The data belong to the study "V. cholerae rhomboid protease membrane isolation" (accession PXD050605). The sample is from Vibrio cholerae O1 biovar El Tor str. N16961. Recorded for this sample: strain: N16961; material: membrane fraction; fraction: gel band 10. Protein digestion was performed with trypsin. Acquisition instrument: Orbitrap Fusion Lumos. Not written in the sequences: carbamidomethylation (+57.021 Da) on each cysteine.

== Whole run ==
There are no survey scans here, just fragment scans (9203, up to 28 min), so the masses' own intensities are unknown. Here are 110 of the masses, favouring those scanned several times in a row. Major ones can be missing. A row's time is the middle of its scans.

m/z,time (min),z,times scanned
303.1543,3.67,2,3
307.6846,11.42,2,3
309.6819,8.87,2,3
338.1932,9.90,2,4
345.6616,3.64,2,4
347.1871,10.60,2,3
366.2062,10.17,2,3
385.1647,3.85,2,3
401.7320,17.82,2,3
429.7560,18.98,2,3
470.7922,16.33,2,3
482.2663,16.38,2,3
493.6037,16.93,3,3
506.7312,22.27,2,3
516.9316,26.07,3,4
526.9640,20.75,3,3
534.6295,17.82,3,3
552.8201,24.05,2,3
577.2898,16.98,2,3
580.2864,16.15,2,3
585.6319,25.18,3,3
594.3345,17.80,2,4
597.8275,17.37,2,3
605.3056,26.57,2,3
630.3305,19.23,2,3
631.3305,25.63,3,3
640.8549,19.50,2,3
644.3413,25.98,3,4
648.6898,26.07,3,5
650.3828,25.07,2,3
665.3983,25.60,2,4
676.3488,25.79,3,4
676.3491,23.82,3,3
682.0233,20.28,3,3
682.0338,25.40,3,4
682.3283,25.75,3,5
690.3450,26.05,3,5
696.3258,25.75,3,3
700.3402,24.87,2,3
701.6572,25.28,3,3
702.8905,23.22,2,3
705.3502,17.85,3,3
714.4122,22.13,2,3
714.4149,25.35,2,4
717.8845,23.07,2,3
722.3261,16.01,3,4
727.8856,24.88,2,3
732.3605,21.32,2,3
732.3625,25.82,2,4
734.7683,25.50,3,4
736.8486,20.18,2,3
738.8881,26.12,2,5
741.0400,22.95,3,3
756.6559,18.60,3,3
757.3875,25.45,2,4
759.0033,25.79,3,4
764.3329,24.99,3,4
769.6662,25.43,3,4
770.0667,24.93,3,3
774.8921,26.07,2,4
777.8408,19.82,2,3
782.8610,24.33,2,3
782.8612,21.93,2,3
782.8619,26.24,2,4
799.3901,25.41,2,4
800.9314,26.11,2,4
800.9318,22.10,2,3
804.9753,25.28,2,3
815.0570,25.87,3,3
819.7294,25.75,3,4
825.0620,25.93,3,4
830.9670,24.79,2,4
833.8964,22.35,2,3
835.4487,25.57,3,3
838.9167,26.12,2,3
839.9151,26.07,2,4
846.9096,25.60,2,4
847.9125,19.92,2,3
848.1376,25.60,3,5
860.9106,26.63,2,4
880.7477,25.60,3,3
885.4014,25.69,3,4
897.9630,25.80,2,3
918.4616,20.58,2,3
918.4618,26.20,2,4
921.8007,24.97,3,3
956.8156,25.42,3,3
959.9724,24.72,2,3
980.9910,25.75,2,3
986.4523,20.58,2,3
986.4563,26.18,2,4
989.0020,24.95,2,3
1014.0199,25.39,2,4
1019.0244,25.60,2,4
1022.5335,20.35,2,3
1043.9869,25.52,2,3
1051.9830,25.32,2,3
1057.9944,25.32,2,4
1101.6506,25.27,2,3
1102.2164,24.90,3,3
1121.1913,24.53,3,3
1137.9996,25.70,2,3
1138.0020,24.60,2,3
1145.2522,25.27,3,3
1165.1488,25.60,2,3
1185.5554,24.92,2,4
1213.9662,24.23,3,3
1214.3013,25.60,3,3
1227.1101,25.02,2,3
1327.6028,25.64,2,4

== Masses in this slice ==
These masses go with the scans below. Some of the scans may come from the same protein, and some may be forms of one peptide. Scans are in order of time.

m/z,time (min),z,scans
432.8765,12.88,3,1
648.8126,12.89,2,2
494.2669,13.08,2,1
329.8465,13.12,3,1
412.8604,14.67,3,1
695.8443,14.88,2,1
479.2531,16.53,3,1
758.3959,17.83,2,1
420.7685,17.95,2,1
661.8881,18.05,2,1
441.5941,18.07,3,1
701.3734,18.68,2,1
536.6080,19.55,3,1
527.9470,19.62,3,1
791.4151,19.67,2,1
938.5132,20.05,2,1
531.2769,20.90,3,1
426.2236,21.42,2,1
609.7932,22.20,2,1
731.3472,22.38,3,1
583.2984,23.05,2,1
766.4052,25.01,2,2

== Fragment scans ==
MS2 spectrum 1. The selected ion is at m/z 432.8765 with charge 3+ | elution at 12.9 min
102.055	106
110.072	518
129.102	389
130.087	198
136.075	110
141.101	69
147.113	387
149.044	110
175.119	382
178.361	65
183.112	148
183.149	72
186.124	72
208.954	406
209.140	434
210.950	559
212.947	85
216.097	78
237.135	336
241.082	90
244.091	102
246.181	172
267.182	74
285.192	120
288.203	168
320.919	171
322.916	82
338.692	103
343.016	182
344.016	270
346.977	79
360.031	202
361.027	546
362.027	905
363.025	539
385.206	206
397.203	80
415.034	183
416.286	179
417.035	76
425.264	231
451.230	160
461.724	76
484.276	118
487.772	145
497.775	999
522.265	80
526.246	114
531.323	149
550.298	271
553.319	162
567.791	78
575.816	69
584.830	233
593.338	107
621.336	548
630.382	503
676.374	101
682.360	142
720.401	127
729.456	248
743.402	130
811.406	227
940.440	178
Candidate peptides:
1. LNEEEEQHLR (almost certain, 99%)
Protein: Bifunctional uridylyltransferase/uridylyl-removing enzyme (glnD, Q9KPV0)
Interpreted peaks: 110.072 -> immonium H, 175.119 -> y1, 425.264 -> y3, 811.406 -> y6, 940.440 -> y7, 288.203 -> y2, 553.319 -> y4, 682.360 -> y5, 526.246 -> y8-H2O^2, 102.055 -> immonium E, 397.203 -> y6-H2O^2, 461.724 -> y7-H2O^2
Probable second peptide in the scan: HVVDVAVK (2+, m/z 433.76): 147.113 -> y1, 237.135 -> b2, 246.181 -> y2, 416.286 -> y4, 451.230 -> b4, 550.298 -> b5, 621.336 -> b6, 630.382 -> y6, 720.401 -> b7

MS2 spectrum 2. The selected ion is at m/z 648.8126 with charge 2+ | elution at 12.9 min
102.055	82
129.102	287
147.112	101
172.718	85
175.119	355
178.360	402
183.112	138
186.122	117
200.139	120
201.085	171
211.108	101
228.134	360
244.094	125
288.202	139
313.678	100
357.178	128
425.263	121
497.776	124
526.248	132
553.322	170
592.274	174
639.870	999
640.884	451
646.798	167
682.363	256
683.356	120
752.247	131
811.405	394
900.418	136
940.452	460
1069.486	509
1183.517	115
Same neutral mass as scan 1, in a different charge state and at about the same time. Recurring here: that scan's y1, y2, y3, y4, y5, y6 and y7.
Candidate peptides:
1. LNEEEEQHLR (almost certain, 99%)
Protein: Bifunctional uridylyltransferase/uridylyl-removing enzyme (glnD, Q9KPV0)
Interpreted peaks: 1069.486 -> y8, 940.452 -> y7, 811.405 -> y6, 228.134 -> b2, 175.119 -> y1, 682.363 -> y5, 592.274 -> y9^2, 553.322 -> y4, 288.202 -> y2, 526.248 -> y8-H2O^2, 357.178 -> b3, 244.094 -> internal NE, 425.263 -> y3, 200.139 -> a2, 1183.517 -> y9, 211.108 -> b2-NH3, 102.055 -> immonium E

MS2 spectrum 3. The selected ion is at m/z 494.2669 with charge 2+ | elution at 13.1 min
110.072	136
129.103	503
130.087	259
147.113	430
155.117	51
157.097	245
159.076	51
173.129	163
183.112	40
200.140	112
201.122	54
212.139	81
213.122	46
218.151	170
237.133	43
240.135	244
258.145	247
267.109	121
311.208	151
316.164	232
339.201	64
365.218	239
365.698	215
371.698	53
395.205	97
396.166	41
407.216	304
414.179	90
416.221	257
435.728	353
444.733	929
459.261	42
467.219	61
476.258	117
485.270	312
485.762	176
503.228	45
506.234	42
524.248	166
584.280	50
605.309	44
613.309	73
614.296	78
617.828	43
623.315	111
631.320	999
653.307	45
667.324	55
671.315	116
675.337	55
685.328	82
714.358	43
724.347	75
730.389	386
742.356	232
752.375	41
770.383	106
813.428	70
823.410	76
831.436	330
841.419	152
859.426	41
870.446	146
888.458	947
Candidate peptides:
1. VGTVHEFAK (almost certain, 99%)
Protein: Uncharacterized protein (VC_1492, Q9KRZ1)
Interpreted peaks: 631.320 -> y5, 888.458 -> y8, 444.733 -> y8^2, 129.103 -> a2, 147.113 -> y1, 730.389 -> y6, 435.728 -> y8-H2O^2, 831.436 -> y7, 407.216 -> y7-H2O^2, 130.087 -> y1-NH3, 416.221 -> y7^2, 258.145 -> b3, 157.097 -> b2, 240.135 -> b3-H2O, 365.218 -> y3, 316.164 -> y5^2, 365.698 -> y6^2, 218.151 -> y2, 841.419 -> b8, 870.446 -> y8-H2O, 110.072 -> immonium H, 267.109 -> internal HE, 476.258 -> b5-H2O, 200.140 -> y2-H2O, 623.315 -> b6, 770.383 -> b7, 395.205 -> internal GTVH, 414.179 -> internal HEF, 614.296 -> y5-NH3, 823.410 -> b8-H2O, 613.309 -> y5-H2O, 813.428 -> y7-H2O, 339.201 -> b4-H2O, 201.122 -> y2-NH3, 159.076 -> internal GT, 605.309 -> b6-H2O, 237.133 -> internal VH, 752.375 -> b7-H2O, 396.166 -> internal HEF-H2O

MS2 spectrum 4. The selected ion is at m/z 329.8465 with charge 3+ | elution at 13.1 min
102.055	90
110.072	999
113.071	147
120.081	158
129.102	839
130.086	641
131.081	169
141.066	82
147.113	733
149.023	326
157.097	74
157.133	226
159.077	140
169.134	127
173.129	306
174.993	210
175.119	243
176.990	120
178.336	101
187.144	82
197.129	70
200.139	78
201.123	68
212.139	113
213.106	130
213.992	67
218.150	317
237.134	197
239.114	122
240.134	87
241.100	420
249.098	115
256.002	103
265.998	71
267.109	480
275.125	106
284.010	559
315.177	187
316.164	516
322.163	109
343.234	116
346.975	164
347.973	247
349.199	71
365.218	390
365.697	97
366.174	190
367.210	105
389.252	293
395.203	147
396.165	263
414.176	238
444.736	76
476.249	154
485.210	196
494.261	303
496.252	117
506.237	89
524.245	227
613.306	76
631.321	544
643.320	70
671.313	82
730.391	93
Same neutral mass as scan 3, at another charge and at about the same time. Recurring here: scan 3's y1, y2, y3, y5, y5^2, y6, y6^2 and y8^2.
Candidate peptides:
1. VGTVHEFAK (almost certain, 99%)
Protein: Uncharacterized protein (VC_1492, Q9KRZ1)
Interpreted peaks: 110.072 -> immonium H, 129.102 -> a2, 147.113 -> y1, 130.086 -> y1-NH3, 631.321 -> y5, 316.164 -> y5^2, 267.109 -> internal HE, 365.218 -> y3, 218.150 -> y2, 494.261 -> y4, 396.165 -> internal HEF-H2O, 414.176 -> internal HEF, 237.134 -> internal VH, 366.174 -> internal VHE, 131.081 -> internal GT-CO, 120.081 -> immonium F, 476.249 -> y4-H2O, 395.203 -> internal GTVH, 159.077 -> internal GT, 239.114 -> internal HE-CO, 249.098 -> internal HE-H2O, 365.697 -> y6^2, 730.391 -> y6, 102.055 -> immonium E, 240.134 -> b3-H2O, 141.066 -> internal GT-H2O, 200.139 -> y2-H2O, 613.306 -> y5-H2O, 444.736 -> y8^2, 157.097 -> b2, 201.123 -> y2-NH3

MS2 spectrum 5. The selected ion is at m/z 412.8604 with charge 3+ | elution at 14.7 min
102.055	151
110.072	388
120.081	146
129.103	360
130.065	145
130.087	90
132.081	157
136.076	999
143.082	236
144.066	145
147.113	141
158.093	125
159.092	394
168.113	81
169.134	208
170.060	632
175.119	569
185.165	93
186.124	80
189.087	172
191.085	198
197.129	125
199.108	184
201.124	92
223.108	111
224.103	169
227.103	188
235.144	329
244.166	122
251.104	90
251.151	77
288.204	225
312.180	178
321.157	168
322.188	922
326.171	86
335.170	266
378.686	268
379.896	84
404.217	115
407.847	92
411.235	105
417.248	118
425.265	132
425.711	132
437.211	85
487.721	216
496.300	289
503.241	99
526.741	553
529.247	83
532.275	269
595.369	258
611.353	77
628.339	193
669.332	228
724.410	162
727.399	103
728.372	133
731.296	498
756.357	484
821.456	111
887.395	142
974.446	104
Candidate peptides:
1. VYSMSHDELR (almost certain, 99%)
Protein: Carboxynorspermidine synthase (VC_1624, Q9KRL3)
Interpreted peaks: 136.076 -> immonium Y, 175.119 -> y1, 756.357 -> y6, 110.072 -> immonium H, 235.144 -> a2, 532.275 -> y4, 378.686 -> y6^2, 335.170 -> y5^2, 669.332 -> y5, 288.204 -> y2, 487.721 -> y8^2, 102.055 -> immonium E, 887.395 -> y7, 158.093 -> y1-NH3, 417.248 -> y3, 974.446 -> y8

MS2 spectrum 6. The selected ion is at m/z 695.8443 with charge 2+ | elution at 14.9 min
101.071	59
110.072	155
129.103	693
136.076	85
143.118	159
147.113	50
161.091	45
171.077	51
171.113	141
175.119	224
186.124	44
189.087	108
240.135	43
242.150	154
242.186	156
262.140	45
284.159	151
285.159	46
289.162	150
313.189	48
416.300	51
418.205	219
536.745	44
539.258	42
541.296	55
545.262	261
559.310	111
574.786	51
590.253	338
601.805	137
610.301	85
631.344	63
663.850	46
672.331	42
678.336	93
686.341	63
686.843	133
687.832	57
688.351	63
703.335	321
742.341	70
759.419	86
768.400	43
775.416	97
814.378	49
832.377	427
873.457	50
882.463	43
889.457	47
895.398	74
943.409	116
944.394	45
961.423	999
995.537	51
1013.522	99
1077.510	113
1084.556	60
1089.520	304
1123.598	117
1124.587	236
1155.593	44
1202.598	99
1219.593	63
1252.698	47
Candidate peptides:
1. STLKEELGDENR (almost certain, 99%)
Protein: Uncharacterized protein (VC_0998, Q9KTA5)
Interpreted peaks: 961.423 -> y8, 832.377 -> y7, 590.253 -> y5, 703.335 -> y6, 1089.520 -> y9, 545.262 -> y9^2, 175.119 -> y1, 418.205 -> y3, 143.118 -> internal LG-CO, 242.186 -> internal LK, 284.159 -> b3-H2O, 289.162 -> y2, 171.113 -> internal LG, 601.805 -> y10^2, 686.843 -> p-H2O^2, 943.409 -> y8-H2O, 559.310 -> b5, 189.087 -> b2, 1202.598 -> y10, 688.351 -> b6, 541.296 -> b5-H2O, 171.077 -> b2-H2O, 161.091 -> a2, 944.394 -> y8-NH3, 536.745 -> y9-NH3^2

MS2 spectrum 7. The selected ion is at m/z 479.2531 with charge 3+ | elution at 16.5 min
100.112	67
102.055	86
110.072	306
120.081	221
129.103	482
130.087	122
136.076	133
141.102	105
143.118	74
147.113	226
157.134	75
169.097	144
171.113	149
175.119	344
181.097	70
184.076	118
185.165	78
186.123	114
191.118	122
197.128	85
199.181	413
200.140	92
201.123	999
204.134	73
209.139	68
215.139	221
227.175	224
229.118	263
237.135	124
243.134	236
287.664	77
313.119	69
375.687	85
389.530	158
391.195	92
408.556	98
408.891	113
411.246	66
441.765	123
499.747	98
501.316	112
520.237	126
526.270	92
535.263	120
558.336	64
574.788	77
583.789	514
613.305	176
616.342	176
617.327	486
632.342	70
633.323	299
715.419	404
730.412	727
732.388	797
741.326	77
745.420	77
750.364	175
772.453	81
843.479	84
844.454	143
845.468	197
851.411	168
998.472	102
Candidate peptides:
1. LGVPAFTHSDVHR (almost certain, 99%)
Protein: Twitching motility protein PilT (VC_0462, Q9KUQ3)
Interpreted peaks: 583.789 -> y10^2, 175.119 -> y1, 110.072 -> immonium H, 633.323 -> y11^2, 120.081 -> immonium F, 613.305 -> y5, 750.364 -> y6, 851.411 -> y7, 389.530 -> y10^3, 171.113 -> b2, 535.263 -> y9^2, 998.472 -> y8, 499.747 -> y8^2, 526.270 -> y4, 375.687 -> y6^2, 574.788 -> y10-H2O^2, 143.118 -> a2, 411.246 -> y3
Probable second peptide in the scan: IIVIESER (2+, m/z 479.78): 227.175 -> b2, 391.195 -> y3, 520.237 -> y4, 732.388 -> y6, 845.468 -> y7

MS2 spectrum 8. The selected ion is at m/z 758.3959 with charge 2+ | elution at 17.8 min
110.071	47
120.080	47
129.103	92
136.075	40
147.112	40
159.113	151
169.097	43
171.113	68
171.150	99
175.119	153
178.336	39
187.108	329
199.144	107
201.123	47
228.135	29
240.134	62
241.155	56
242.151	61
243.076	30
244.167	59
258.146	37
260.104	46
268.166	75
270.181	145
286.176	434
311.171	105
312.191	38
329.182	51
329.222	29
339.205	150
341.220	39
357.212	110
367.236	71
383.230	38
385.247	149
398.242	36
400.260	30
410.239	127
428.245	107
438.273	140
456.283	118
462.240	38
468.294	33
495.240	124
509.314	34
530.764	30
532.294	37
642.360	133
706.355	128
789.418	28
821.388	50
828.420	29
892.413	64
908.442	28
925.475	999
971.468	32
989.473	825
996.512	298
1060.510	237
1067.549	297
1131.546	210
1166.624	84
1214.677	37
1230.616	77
Candidate peptides:
1. SVVVAAPADSSPLM[+15.9949]R (almost certain, 99%)
Protein: Flagellum-specific ATP synthase (VC_2130, Q9KQ71)
Interpreted peaks: 925.475 -> y9-CH4SO, 989.473 -> y9, 286.176 -> b3, 187.108 -> b2, 996.512 -> y10-CH4SO, 1067.549 -> y11-CH4SO, 1060.510 -> y10, 1131.546 -> y11, 175.119 -> y1, 159.113 -> a2, 339.205 -> internal VAAP, 385.247 -> b4, 270.181 -> internal VVA, 438.273 -> b5-H2O, 642.360 -> y6-CH4SO, 706.355 -> y6, 495.240 -> y9^2, 456.283 -> b5, 199.144 -> internal VV, 311.171 -> internal AAPA, 171.150 -> internal VV-CO, 1166.624 -> y12-CH4SO, 1230.616 -> y12, 268.166 -> b3-H2O, 367.236 -> b4-H2O, 171.113 -> internal VA, 892.413 -> y8, 240.134 -> internal AAP, 242.151 -> internal VAA, 821.388 -> y7, 169.097 -> b2-H2O, 341.220 -> internal VVAA, 532.294 -> y4, 509.314 -> b6-H2O, 468.294 -> y4-CH4SO, 971.468 -> y9-H2O, 530.764 -> y10^2, 828.420 -> y8-CH4SO

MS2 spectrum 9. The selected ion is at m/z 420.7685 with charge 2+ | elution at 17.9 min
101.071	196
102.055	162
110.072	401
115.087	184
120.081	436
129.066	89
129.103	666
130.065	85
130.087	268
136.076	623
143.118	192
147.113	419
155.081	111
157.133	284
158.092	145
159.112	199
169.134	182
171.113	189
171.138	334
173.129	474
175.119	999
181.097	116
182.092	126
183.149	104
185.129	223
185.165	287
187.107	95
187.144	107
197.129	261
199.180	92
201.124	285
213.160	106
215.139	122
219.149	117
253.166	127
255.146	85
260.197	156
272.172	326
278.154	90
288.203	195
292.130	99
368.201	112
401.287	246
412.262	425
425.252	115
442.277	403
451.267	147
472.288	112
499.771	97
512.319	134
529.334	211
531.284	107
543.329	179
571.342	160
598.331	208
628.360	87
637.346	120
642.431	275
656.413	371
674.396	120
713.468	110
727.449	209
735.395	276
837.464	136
Candidate peptides:
1. LALTPGIR (almost certain, 99%)
Protein: Sulfate transporter CysZ (cysZ, Q9KTD3)
Interpreted peaks: 175.119 -> y1, 412.262 -> p-NH3^2, 442.277 -> y4, 656.413 -> y6, 157.133 -> a2, 185.129 -> b2, 727.449 -> y7, 288.203 -> y2, 543.329 -> y5, 158.092 -> y1-NH3, 425.252 -> y4-NH3

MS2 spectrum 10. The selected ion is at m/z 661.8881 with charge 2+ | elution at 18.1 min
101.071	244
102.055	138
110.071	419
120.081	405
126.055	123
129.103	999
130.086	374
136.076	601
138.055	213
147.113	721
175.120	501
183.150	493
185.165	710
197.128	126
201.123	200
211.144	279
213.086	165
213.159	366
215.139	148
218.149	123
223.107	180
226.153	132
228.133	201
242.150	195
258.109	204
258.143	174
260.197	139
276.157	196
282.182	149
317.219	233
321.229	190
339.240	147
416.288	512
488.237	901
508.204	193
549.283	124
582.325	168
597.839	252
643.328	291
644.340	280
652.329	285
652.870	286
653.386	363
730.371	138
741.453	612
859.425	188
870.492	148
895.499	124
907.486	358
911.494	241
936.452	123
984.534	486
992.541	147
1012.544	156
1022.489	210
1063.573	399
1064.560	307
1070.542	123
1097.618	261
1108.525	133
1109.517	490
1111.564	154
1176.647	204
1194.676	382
Candidate peptides:
1. KPINEPLDVGIK (almost certain, 99%)
Protein: Flagellum-specific ATP synthase (VC_2130, Q9KQ71)
Interpreted peaks: 129.103 -> y1-H2O, 147.113 -> y1, 741.453 -> y7, 416.288 -> y4, 984.534 -> y9, 1063.573 -> b10, 1194.676 -> y11, 130.086 -> y1-NH3, 907.486 -> b8, 1097.618 -> y10, 597.839 -> y11^2, 317.219 -> y3, 1176.647 -> b11, 321.229 -> b3-H2O, 582.325 -> b5, 870.492 -> y8, 339.240 -> b3, 260.197 -> y2, 102.055 -> immonium E, 226.153 -> b2

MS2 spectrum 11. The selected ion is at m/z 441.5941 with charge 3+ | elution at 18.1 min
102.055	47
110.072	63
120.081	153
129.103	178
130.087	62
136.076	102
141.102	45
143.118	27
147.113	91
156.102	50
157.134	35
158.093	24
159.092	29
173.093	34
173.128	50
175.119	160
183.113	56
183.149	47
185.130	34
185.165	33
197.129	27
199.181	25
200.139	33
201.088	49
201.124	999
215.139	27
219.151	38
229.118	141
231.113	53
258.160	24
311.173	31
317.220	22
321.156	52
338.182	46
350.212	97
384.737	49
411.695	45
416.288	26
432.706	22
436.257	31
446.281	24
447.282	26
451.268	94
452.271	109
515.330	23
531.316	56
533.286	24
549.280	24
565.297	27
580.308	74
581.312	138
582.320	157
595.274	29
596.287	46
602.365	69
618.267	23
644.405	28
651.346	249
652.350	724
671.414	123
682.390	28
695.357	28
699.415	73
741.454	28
The same neutral mass as scan 10, in a different charge state and at about the same time. The peaks in common include scan 10's b5, y1, y3, y4 and y7.
Candidate peptides:
1. KPINEPLDVGIK (highly likely, 90%)
Protein: Flagellum-specific ATP synthase (VC_2130, Q9KQ71)
Interpreted peaks: 129.103 -> y1-H2O, 582.320 -> b5, 147.113 -> y1, 130.087 -> y1-NH3, 531.316 -> y5, 102.055 -> immonium E, 436.257 -> b4-NH3, 741.454 -> y7, 644.405 -> y6, 565.297 -> b5-NH3, 416.288 -> y4, 317.220 -> y3

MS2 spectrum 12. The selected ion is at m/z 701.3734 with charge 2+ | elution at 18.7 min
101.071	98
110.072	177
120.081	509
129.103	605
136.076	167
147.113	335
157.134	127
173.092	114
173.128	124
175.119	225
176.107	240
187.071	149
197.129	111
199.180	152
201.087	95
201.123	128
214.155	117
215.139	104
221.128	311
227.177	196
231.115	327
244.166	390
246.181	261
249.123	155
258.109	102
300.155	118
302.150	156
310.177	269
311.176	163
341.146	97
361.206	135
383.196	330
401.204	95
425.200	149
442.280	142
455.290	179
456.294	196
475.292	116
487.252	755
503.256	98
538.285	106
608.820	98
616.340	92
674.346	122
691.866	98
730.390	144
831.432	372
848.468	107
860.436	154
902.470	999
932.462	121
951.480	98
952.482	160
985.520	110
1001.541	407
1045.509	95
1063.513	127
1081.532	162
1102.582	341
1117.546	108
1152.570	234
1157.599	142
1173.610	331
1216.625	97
Candidate peptides:
1. ADLTVATNLQEAR (almost certain, 99%)
Protein: Bifunctional uridylyltransferase/uridylyl-removing enzyme (glnD, Q9KPV0)
Interpreted peaks: 902.470 -> y8, 1001.541 -> y9, 831.432 -> y7, 1102.582 -> y10, 383.196 -> b4-H2O, 175.119 -> y1, 187.071 -> b2, 730.390 -> y6, 300.155 -> b3, 503.256 -> y4, 101.071 -> immonium Q, 401.204 -> b4, 616.340 -> y5

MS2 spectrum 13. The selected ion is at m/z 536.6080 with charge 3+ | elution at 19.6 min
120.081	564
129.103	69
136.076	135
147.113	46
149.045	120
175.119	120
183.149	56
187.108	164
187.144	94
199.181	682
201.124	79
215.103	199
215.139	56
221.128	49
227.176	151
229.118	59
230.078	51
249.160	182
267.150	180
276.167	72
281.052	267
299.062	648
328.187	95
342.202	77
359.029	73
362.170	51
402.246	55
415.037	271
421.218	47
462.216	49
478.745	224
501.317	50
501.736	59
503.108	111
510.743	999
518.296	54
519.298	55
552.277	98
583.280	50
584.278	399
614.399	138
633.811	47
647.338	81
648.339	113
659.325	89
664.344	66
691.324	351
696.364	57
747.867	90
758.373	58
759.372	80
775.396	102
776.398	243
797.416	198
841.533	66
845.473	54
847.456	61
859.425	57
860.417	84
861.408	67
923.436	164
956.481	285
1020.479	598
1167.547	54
Candidate peptides:
1. IIDVFPGSDKDM[+15.9949]VR (almost certain, 99%)
Protein: Twitching motility protein PilT (VC_0462, Q9KUQ3)
Interpreted peaks: 510.743 -> y9^2, 199.181 -> a2, 1020.479 -> y9, 120.081 -> immonium F, 584.278 -> y10^2, 691.324 -> y12^2, 956.481 -> y9-CH4SO, 478.745 -> y9-CH4SO^2, 215.103 -> internal DV, 187.108 -> internal DV-CO, 227.176 -> b2, 175.119 -> y1, 552.277 -> y10-CH4SO^2, 328.187 -> internal IDV, 747.867 -> y13^2, 659.325 -> y12-CH4SO^2, 201.124 -> internal ID-CO, 342.202 -> b3, 664.344 -> y5, 229.118 -> internal ID, 501.736 -> y9-H2O^2, 859.425 -> y8-CH4SO, 1167.547 -> y10, 362.170 -> internal DVF, 462.216 -> y8^2, 633.811 -> y11^2

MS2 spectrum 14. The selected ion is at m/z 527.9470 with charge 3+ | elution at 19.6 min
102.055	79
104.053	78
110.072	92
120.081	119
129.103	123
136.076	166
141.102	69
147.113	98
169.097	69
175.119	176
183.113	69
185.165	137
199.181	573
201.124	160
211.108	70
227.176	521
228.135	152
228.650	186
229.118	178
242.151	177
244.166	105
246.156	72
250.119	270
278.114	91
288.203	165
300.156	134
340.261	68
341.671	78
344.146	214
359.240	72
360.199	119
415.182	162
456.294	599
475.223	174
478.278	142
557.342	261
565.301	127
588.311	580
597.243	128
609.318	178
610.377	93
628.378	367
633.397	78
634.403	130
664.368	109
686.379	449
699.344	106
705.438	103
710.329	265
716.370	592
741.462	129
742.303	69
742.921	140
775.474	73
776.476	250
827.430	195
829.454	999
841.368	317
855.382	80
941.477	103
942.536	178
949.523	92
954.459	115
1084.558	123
Candidate peptides:
1. VACHEIMLATPAIR (almost certain, 99%)
Protein: Twitching motility protein PilT (VC_0462, Q9KUQ3)
Interpreted peaks: 456.294 -> y4, 628.378 -> y6, 841.368 -> b7, 710.329 -> b6, 557.342 -> y5, 228.650 -> y4^2, 175.119 -> y1, 288.203 -> y2, 741.462 -> y7, 597.243 -> b5, 954.459 -> b8, 110.072 -> immonium H, 102.055 -> immonium E, 104.053 -> immonium M, 359.240 -> y3

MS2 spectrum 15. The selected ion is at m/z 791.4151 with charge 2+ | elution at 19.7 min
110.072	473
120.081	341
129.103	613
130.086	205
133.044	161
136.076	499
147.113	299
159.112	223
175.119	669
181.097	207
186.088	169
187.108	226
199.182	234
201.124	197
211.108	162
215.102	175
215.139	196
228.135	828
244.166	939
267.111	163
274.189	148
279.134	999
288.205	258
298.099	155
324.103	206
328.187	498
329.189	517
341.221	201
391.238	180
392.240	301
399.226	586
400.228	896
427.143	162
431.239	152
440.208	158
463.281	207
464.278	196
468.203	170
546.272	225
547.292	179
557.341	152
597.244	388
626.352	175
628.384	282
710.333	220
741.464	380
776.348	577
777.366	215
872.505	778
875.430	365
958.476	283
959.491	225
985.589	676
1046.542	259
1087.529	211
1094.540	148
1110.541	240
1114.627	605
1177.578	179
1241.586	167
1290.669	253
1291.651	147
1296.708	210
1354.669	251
Same neutral mass as scan 14, at another charge and at about the same time. The peaks in common include scan 14's b5, b6, y1, y2, y5, y6 and y7.
Candidate peptides:
1. VACHEIMLATPAIR (almost certain, 99%)
Protein: Twitching motility protein PilT (VC_0462, Q9KUQ3)
Interpreted peaks: 872.505 -> y8, 985.589 -> y9, 175.119 -> y1, 1114.627 -> y10, 110.072 -> immonium H, 597.244 -> b5, 741.464 -> y7, 628.384 -> y6, 288.205 -> y2, 710.333 -> b6, 626.352 -> y11^2, 468.203 -> b4, 427.143 -> internal CHE, 133.044 -> immonium C(cam), 440.208 -> a4, 557.341 -> y5

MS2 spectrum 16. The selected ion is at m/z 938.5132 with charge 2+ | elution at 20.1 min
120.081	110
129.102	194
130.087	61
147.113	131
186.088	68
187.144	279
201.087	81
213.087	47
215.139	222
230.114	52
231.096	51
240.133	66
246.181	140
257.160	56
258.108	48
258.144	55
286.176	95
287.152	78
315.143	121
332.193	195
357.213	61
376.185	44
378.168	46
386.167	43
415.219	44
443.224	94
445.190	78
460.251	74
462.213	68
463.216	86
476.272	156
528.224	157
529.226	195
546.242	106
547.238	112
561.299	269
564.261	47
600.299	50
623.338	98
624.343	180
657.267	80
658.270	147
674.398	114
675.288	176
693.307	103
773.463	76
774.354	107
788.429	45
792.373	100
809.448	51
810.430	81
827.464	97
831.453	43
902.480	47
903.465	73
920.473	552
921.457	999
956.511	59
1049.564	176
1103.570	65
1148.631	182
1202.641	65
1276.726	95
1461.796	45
Candidate peptides:
1. TLAEGQKVEFVITQGQK (almost certain, 99%)
Protein: Cold shock DNA-binding domain protein (VC_A0184, Q9KMY2)
Interpreted peaks: 187.144 -> a2, 561.299 -> y5, 215.139 -> b2, 332.193 -> y3, 129.102 -> y1-H2O, 1148.631 -> y10, 1049.564 -> y9, 147.113 -> y1, 120.081 -> immonium F, 827.464 -> b8, 286.176 -> b3, 1276.726 -> y11, 443.224 -> y4-NH3, 810.430 -> b8-NH3, 460.251 -> y4, 1103.570 -> b10, 1202.641 -> b11, 130.087 -> y1-NH3, 357.213 -> internal KVE, 956.511 -> b9, 257.160 -> y2-H2O, 258.144 -> y2-NH3, 809.448 -> b8-H2O, 600.299 -> b6, 258.108 -> internal AEG, 1461.796 -> y13, 376.185 -> internal VEF, 415.219 -> b4, 386.167 -> internal AEGQ, 831.453 -> y15^2

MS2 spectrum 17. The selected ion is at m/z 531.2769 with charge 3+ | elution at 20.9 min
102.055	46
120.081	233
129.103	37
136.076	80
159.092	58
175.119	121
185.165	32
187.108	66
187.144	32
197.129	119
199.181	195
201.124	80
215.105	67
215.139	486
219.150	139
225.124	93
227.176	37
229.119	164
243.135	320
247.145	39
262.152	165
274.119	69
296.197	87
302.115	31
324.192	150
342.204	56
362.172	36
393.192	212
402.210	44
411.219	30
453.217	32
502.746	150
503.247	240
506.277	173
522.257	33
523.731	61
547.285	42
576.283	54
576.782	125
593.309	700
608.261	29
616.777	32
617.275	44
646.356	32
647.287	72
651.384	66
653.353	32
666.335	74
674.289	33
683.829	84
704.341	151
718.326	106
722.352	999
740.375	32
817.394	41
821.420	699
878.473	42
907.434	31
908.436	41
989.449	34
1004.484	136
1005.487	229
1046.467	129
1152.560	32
Relative to scan 13, this peptide measures about 15.99 Da lighter. The peaks in common include that scan's b2, b3 and y1. Shifted by that mass, divided by the ion's charge: that scan's y9 to 1004.484, y9^2 to 502.746, y10^2 to 576.283.
Candidate peptides:
1. IIDVFPGSDKDMVR (highly likely, 90%)
Protein: Twitching motility protein PilT (VC_0462, Q9KUQ3)
Interpreted peaks: 120.081 -> immonium F, 199.181 -> a2, 502.746 -> y9^2, 324.192 -> b3-H2O, 1004.484 -> y9, 175.119 -> y1, 342.204 -> b3, 576.283 -> y10^2, 227.176 -> b2, 907.434 -> y8
Probable second peptide in the scan: ELVESLMSR (2+, m/z 532.28): 243.135 -> b2, 262.152 -> y2, 393.192 -> y3, 506.277 -> y4, 593.309 -> y5, 722.352 -> y6, 821.420 -> y7

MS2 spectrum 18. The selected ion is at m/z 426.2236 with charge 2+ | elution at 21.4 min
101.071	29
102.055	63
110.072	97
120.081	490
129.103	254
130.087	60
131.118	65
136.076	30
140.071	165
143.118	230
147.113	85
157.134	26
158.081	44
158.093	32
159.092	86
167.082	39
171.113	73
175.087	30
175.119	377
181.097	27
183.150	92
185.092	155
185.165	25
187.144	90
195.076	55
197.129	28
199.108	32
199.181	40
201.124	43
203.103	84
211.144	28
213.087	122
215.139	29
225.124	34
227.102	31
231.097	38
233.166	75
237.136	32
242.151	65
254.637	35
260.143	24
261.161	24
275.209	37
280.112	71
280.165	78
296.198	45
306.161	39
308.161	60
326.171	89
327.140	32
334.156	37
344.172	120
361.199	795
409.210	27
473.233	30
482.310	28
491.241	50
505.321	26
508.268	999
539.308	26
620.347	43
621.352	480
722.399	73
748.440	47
Candidate peptides: no reliable match

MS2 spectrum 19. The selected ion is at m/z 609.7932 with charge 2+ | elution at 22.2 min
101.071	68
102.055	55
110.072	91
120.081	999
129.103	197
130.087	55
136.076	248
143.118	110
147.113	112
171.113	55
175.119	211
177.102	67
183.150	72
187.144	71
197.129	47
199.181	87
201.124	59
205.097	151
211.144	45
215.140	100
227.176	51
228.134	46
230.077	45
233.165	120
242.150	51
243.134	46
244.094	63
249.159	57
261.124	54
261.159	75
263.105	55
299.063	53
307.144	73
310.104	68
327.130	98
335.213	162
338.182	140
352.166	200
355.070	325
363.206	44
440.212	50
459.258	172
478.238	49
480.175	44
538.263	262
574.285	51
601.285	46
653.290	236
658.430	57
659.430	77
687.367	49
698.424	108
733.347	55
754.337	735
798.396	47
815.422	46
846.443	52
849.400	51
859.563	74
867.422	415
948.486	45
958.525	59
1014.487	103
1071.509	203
Candidate peptides:
1. FGFLTDAEYR (almost certain, 99%)
Protein: Bifunctional uridylyltransferase/uridylyl-removing enzyme (glnD, Q9KPV0)
Interpreted peaks: 120.081 -> immonium F, 754.337 -> y6, 867.422 -> y7, 538.263 -> y4, 136.076 -> immonium Y, 653.290 -> y5, 175.119 -> y1, 1071.509 -> y9, 352.166 -> b3, 205.097 -> b2, 338.182 -> y2, 233.165 -> internal FL-CO, 1014.487 -> y8, 215.140 -> internal LT, 261.159 -> internal FL, 187.144 -> internal LT-CO, 177.102 -> a2, 102.055 -> immonium E, 197.129 -> internal LT-H2O, 601.285 -> p-NH3^2

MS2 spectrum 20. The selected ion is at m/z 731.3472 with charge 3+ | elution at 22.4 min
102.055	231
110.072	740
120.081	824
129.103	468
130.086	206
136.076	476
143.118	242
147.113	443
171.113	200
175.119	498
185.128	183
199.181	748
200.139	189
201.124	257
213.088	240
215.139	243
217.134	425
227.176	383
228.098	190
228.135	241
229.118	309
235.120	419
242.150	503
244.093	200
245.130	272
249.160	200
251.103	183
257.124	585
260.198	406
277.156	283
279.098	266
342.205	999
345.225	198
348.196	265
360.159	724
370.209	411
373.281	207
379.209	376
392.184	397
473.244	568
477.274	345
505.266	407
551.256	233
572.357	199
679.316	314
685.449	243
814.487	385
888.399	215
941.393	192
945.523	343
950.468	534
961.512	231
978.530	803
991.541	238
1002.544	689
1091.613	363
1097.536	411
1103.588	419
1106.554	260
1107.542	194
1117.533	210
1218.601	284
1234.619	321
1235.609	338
Candidate peptides:
1. QENGPDVFAHFSAIQGDGFR (highly likely, 90%)
Protein: Cold shock DNA-binding domain protein (VC_A0184, Q9KMY2)
Interpreted peaks: 120.081 -> immonium F, 110.072 -> immonium H, 950.468 -> y9, 175.119 -> y1, 1097.536 -> y10, 379.209 -> y3, 679.316 -> y6, 551.256 -> y5, 102.055 -> immonium E, 941.393 -> b9-NH3
Probable second peptide in the scan: AANLIGGGLYGVDLK (2+, m/z 730.91): 147.113 -> y1, 257.124 -> b3, 260.198 -> y2, 370.209 -> b4, 978.530 -> y10, 1091.613 -> y11

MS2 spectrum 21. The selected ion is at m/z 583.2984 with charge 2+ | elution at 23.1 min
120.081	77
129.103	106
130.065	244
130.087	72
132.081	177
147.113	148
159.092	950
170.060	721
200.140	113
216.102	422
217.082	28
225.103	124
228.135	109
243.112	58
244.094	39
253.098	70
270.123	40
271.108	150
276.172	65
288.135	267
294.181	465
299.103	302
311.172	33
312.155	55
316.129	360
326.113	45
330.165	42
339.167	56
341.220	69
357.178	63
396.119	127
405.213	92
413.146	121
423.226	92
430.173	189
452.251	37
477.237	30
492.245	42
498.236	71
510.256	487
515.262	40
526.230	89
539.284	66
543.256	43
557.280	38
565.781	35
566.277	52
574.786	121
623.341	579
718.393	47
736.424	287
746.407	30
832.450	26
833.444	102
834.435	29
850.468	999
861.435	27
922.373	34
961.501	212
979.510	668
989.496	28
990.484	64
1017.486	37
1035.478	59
Candidate peptides:
1. WENILSEFK (almost certain, 99%)
Protein: Uncharacterized protein (VC_1492, Q9KRZ1)
Interpreted peaks: 850.468 -> y7, 159.092 -> immonium W, 979.510 -> y8, 623.341 -> y5, 510.256 -> y4, 294.181 -> y2, 316.129 -> b2, 736.424 -> y6, 288.135 -> a2, 961.501 -> y8-H2O, 430.173 -> b3, 147.113 -> y1, 413.146 -> b3-NH3, 574.786 -> p-NH3^2, 200.140 -> internal NI-CO, 228.135 -> internal NI, 129.103 -> y1-H2O, 833.444 -> y7-NH3, 423.226 -> y3, 405.213 -> y3-H2O, 526.230 -> b4-NH3, 120.081 -> immonium F, 130.087 -> y1-NH3, 341.220 -> internal NIL, 276.172 -> y2-H2O, 357.178 -> internal ENI, 339.167 -> internal ENI-H2O, 312.155 -> internal LSE-H2O, 543.256 -> b4, 330.165 -> internal LSE, 492.245 -> y4-H2O, 515.262 -> a4, 244.094 -> internal EN, 477.237 -> internal LSEF, 217.082 -> internal SE, 832.450 -> y7-H2O

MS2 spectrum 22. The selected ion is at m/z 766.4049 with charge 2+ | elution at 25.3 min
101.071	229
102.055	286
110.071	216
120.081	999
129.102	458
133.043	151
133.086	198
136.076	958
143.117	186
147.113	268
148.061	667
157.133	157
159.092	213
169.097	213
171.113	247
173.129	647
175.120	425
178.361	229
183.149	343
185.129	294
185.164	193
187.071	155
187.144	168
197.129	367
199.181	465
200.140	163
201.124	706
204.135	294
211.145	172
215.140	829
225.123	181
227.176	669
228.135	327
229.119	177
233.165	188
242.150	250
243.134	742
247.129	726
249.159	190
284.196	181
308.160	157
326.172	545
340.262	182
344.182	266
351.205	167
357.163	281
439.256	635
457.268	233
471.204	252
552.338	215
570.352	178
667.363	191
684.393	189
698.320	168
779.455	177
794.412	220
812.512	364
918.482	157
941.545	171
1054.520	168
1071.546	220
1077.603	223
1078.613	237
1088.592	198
Candidate peptides:
1. ELTLLNLNCLTVE (almost certain, 99%)
Protein: Uncharacterized protein (VC_1492, Q9KRZ1)
Interpreted peaks: 215.140 -> a2, 243.134 -> b2, 247.129 -> y2, 148.061 -> y1, 439.256 -> b4-H2O, 326.172 -> b3-H2O, 102.055 -> a1, 344.182 -> b3, 457.268 -> b4, 1071.546 -> b9, 552.338 -> b5-H2O, 667.363 -> b6-NH3, 684.393 -> b6, 225.123 -> b2-H2O, 570.352 -> b5, 229.119 -> y2-H2O, 1054.520 -> b9-NH3, 133.043 -> immonium C(cam)

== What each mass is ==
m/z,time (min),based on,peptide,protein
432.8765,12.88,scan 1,LNEEEEQHLR,glnD
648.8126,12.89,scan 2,LNEEEEQHLR,glnD
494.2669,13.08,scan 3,VGTVHEFAK,Uncharacterized protein (Q9KRZ1)
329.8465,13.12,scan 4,VGTVHEFAK,Uncharacterized protein (Q9KRZ1)
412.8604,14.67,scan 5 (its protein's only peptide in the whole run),VYSMSHDELR,VC_1624 (rests on one peptide)
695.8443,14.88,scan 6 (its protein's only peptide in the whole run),STLKEELGDENR,Uncharacterized protein (Q9KTA5) (rests on one peptide)
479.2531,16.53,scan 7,LGVPAFTHSDVHR,Twitching motility protein PilT (Q9KUQ3)
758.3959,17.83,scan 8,SVVVAAPADSSPLM[+15.9949]R,Flagellum-specific ATP synthase (Q9KQ71)
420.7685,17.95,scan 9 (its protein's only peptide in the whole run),LALTPGIR,cysZ (rests on one peptide)
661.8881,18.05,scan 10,KPINEPLDVGIK,Flagellum-specific ATP synthase (Q9KQ71)
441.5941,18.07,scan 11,KPINEPLDVGIK,Flagellum-specific ATP synthase (Q9KQ71)
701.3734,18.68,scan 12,ADLTVATNLQEAR,glnD
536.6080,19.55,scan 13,IIDVFPGSDKDM[+15.9949]VR,Twitching motility protein PilT (Q9KUQ3)
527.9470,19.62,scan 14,VACHEIMLATPAIR,Twitching motility protein PilT (Q9KUQ3)
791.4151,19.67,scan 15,VACHEIMLATPAIR,Twitching motility protein PilT (Q9KUQ3)
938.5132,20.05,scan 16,TLAEGQKVEFVITQGQK,Cold shock DNA-binding domain protein (Q9KMY2)
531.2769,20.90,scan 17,IIDVFPGSDKDMVR,Twitching motility protein PilT (Q9KUQ3)
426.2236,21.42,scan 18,not assigned,-
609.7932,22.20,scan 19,FGFLTDAEYR,glnD
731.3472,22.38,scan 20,QENGPDVFAHFSAIQGDGFR,Cold shock DNA-binding domain protein (Q9KMY2)
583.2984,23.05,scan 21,WENILSEFK,Uncharacterized protein (Q9KRZ1)
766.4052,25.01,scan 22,ELTLLNLNCLTVE,Uncharacterized protein (Q9KRZ1)

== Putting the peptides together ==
- Scans 1, 2, 12 and 19: 3 peptides of Bifunctional uridylyltransferase/uridylyl-removing enzyme (glnD, Q9KPV0). These scans cover residues 137-149, 234-243 and 852-861 of its 876 residues.
- Scans 3, 4, 21 and 22: 3 peptides of Uncharacterized protein (VC_1492, Q9KRZ1). These scans cover residues 1577-1594 and 1601-1613 of its 1613 residues.
- Scans 7, 13, 14, 15 and 17: 3 peptides of Twitching motility protein PilT (VC_0462, Q9KUQ3). These scans cover residues 37-49, 240-253 and 277-290 of its 345 residues.
- Scans 8, 10 and 11: 2 peptides of Flagellum-specific ATP synthase (VC_2130, Q9KQ71). These scans cover residues 137-148 and 216-230 of its 439 residues.
- Scans 16 and 20: 2 peptides of Cold shock DNA-binding domain protein (VC_A0184, Q9KMY2). These scans cover residues 23-59 of its 69 residues.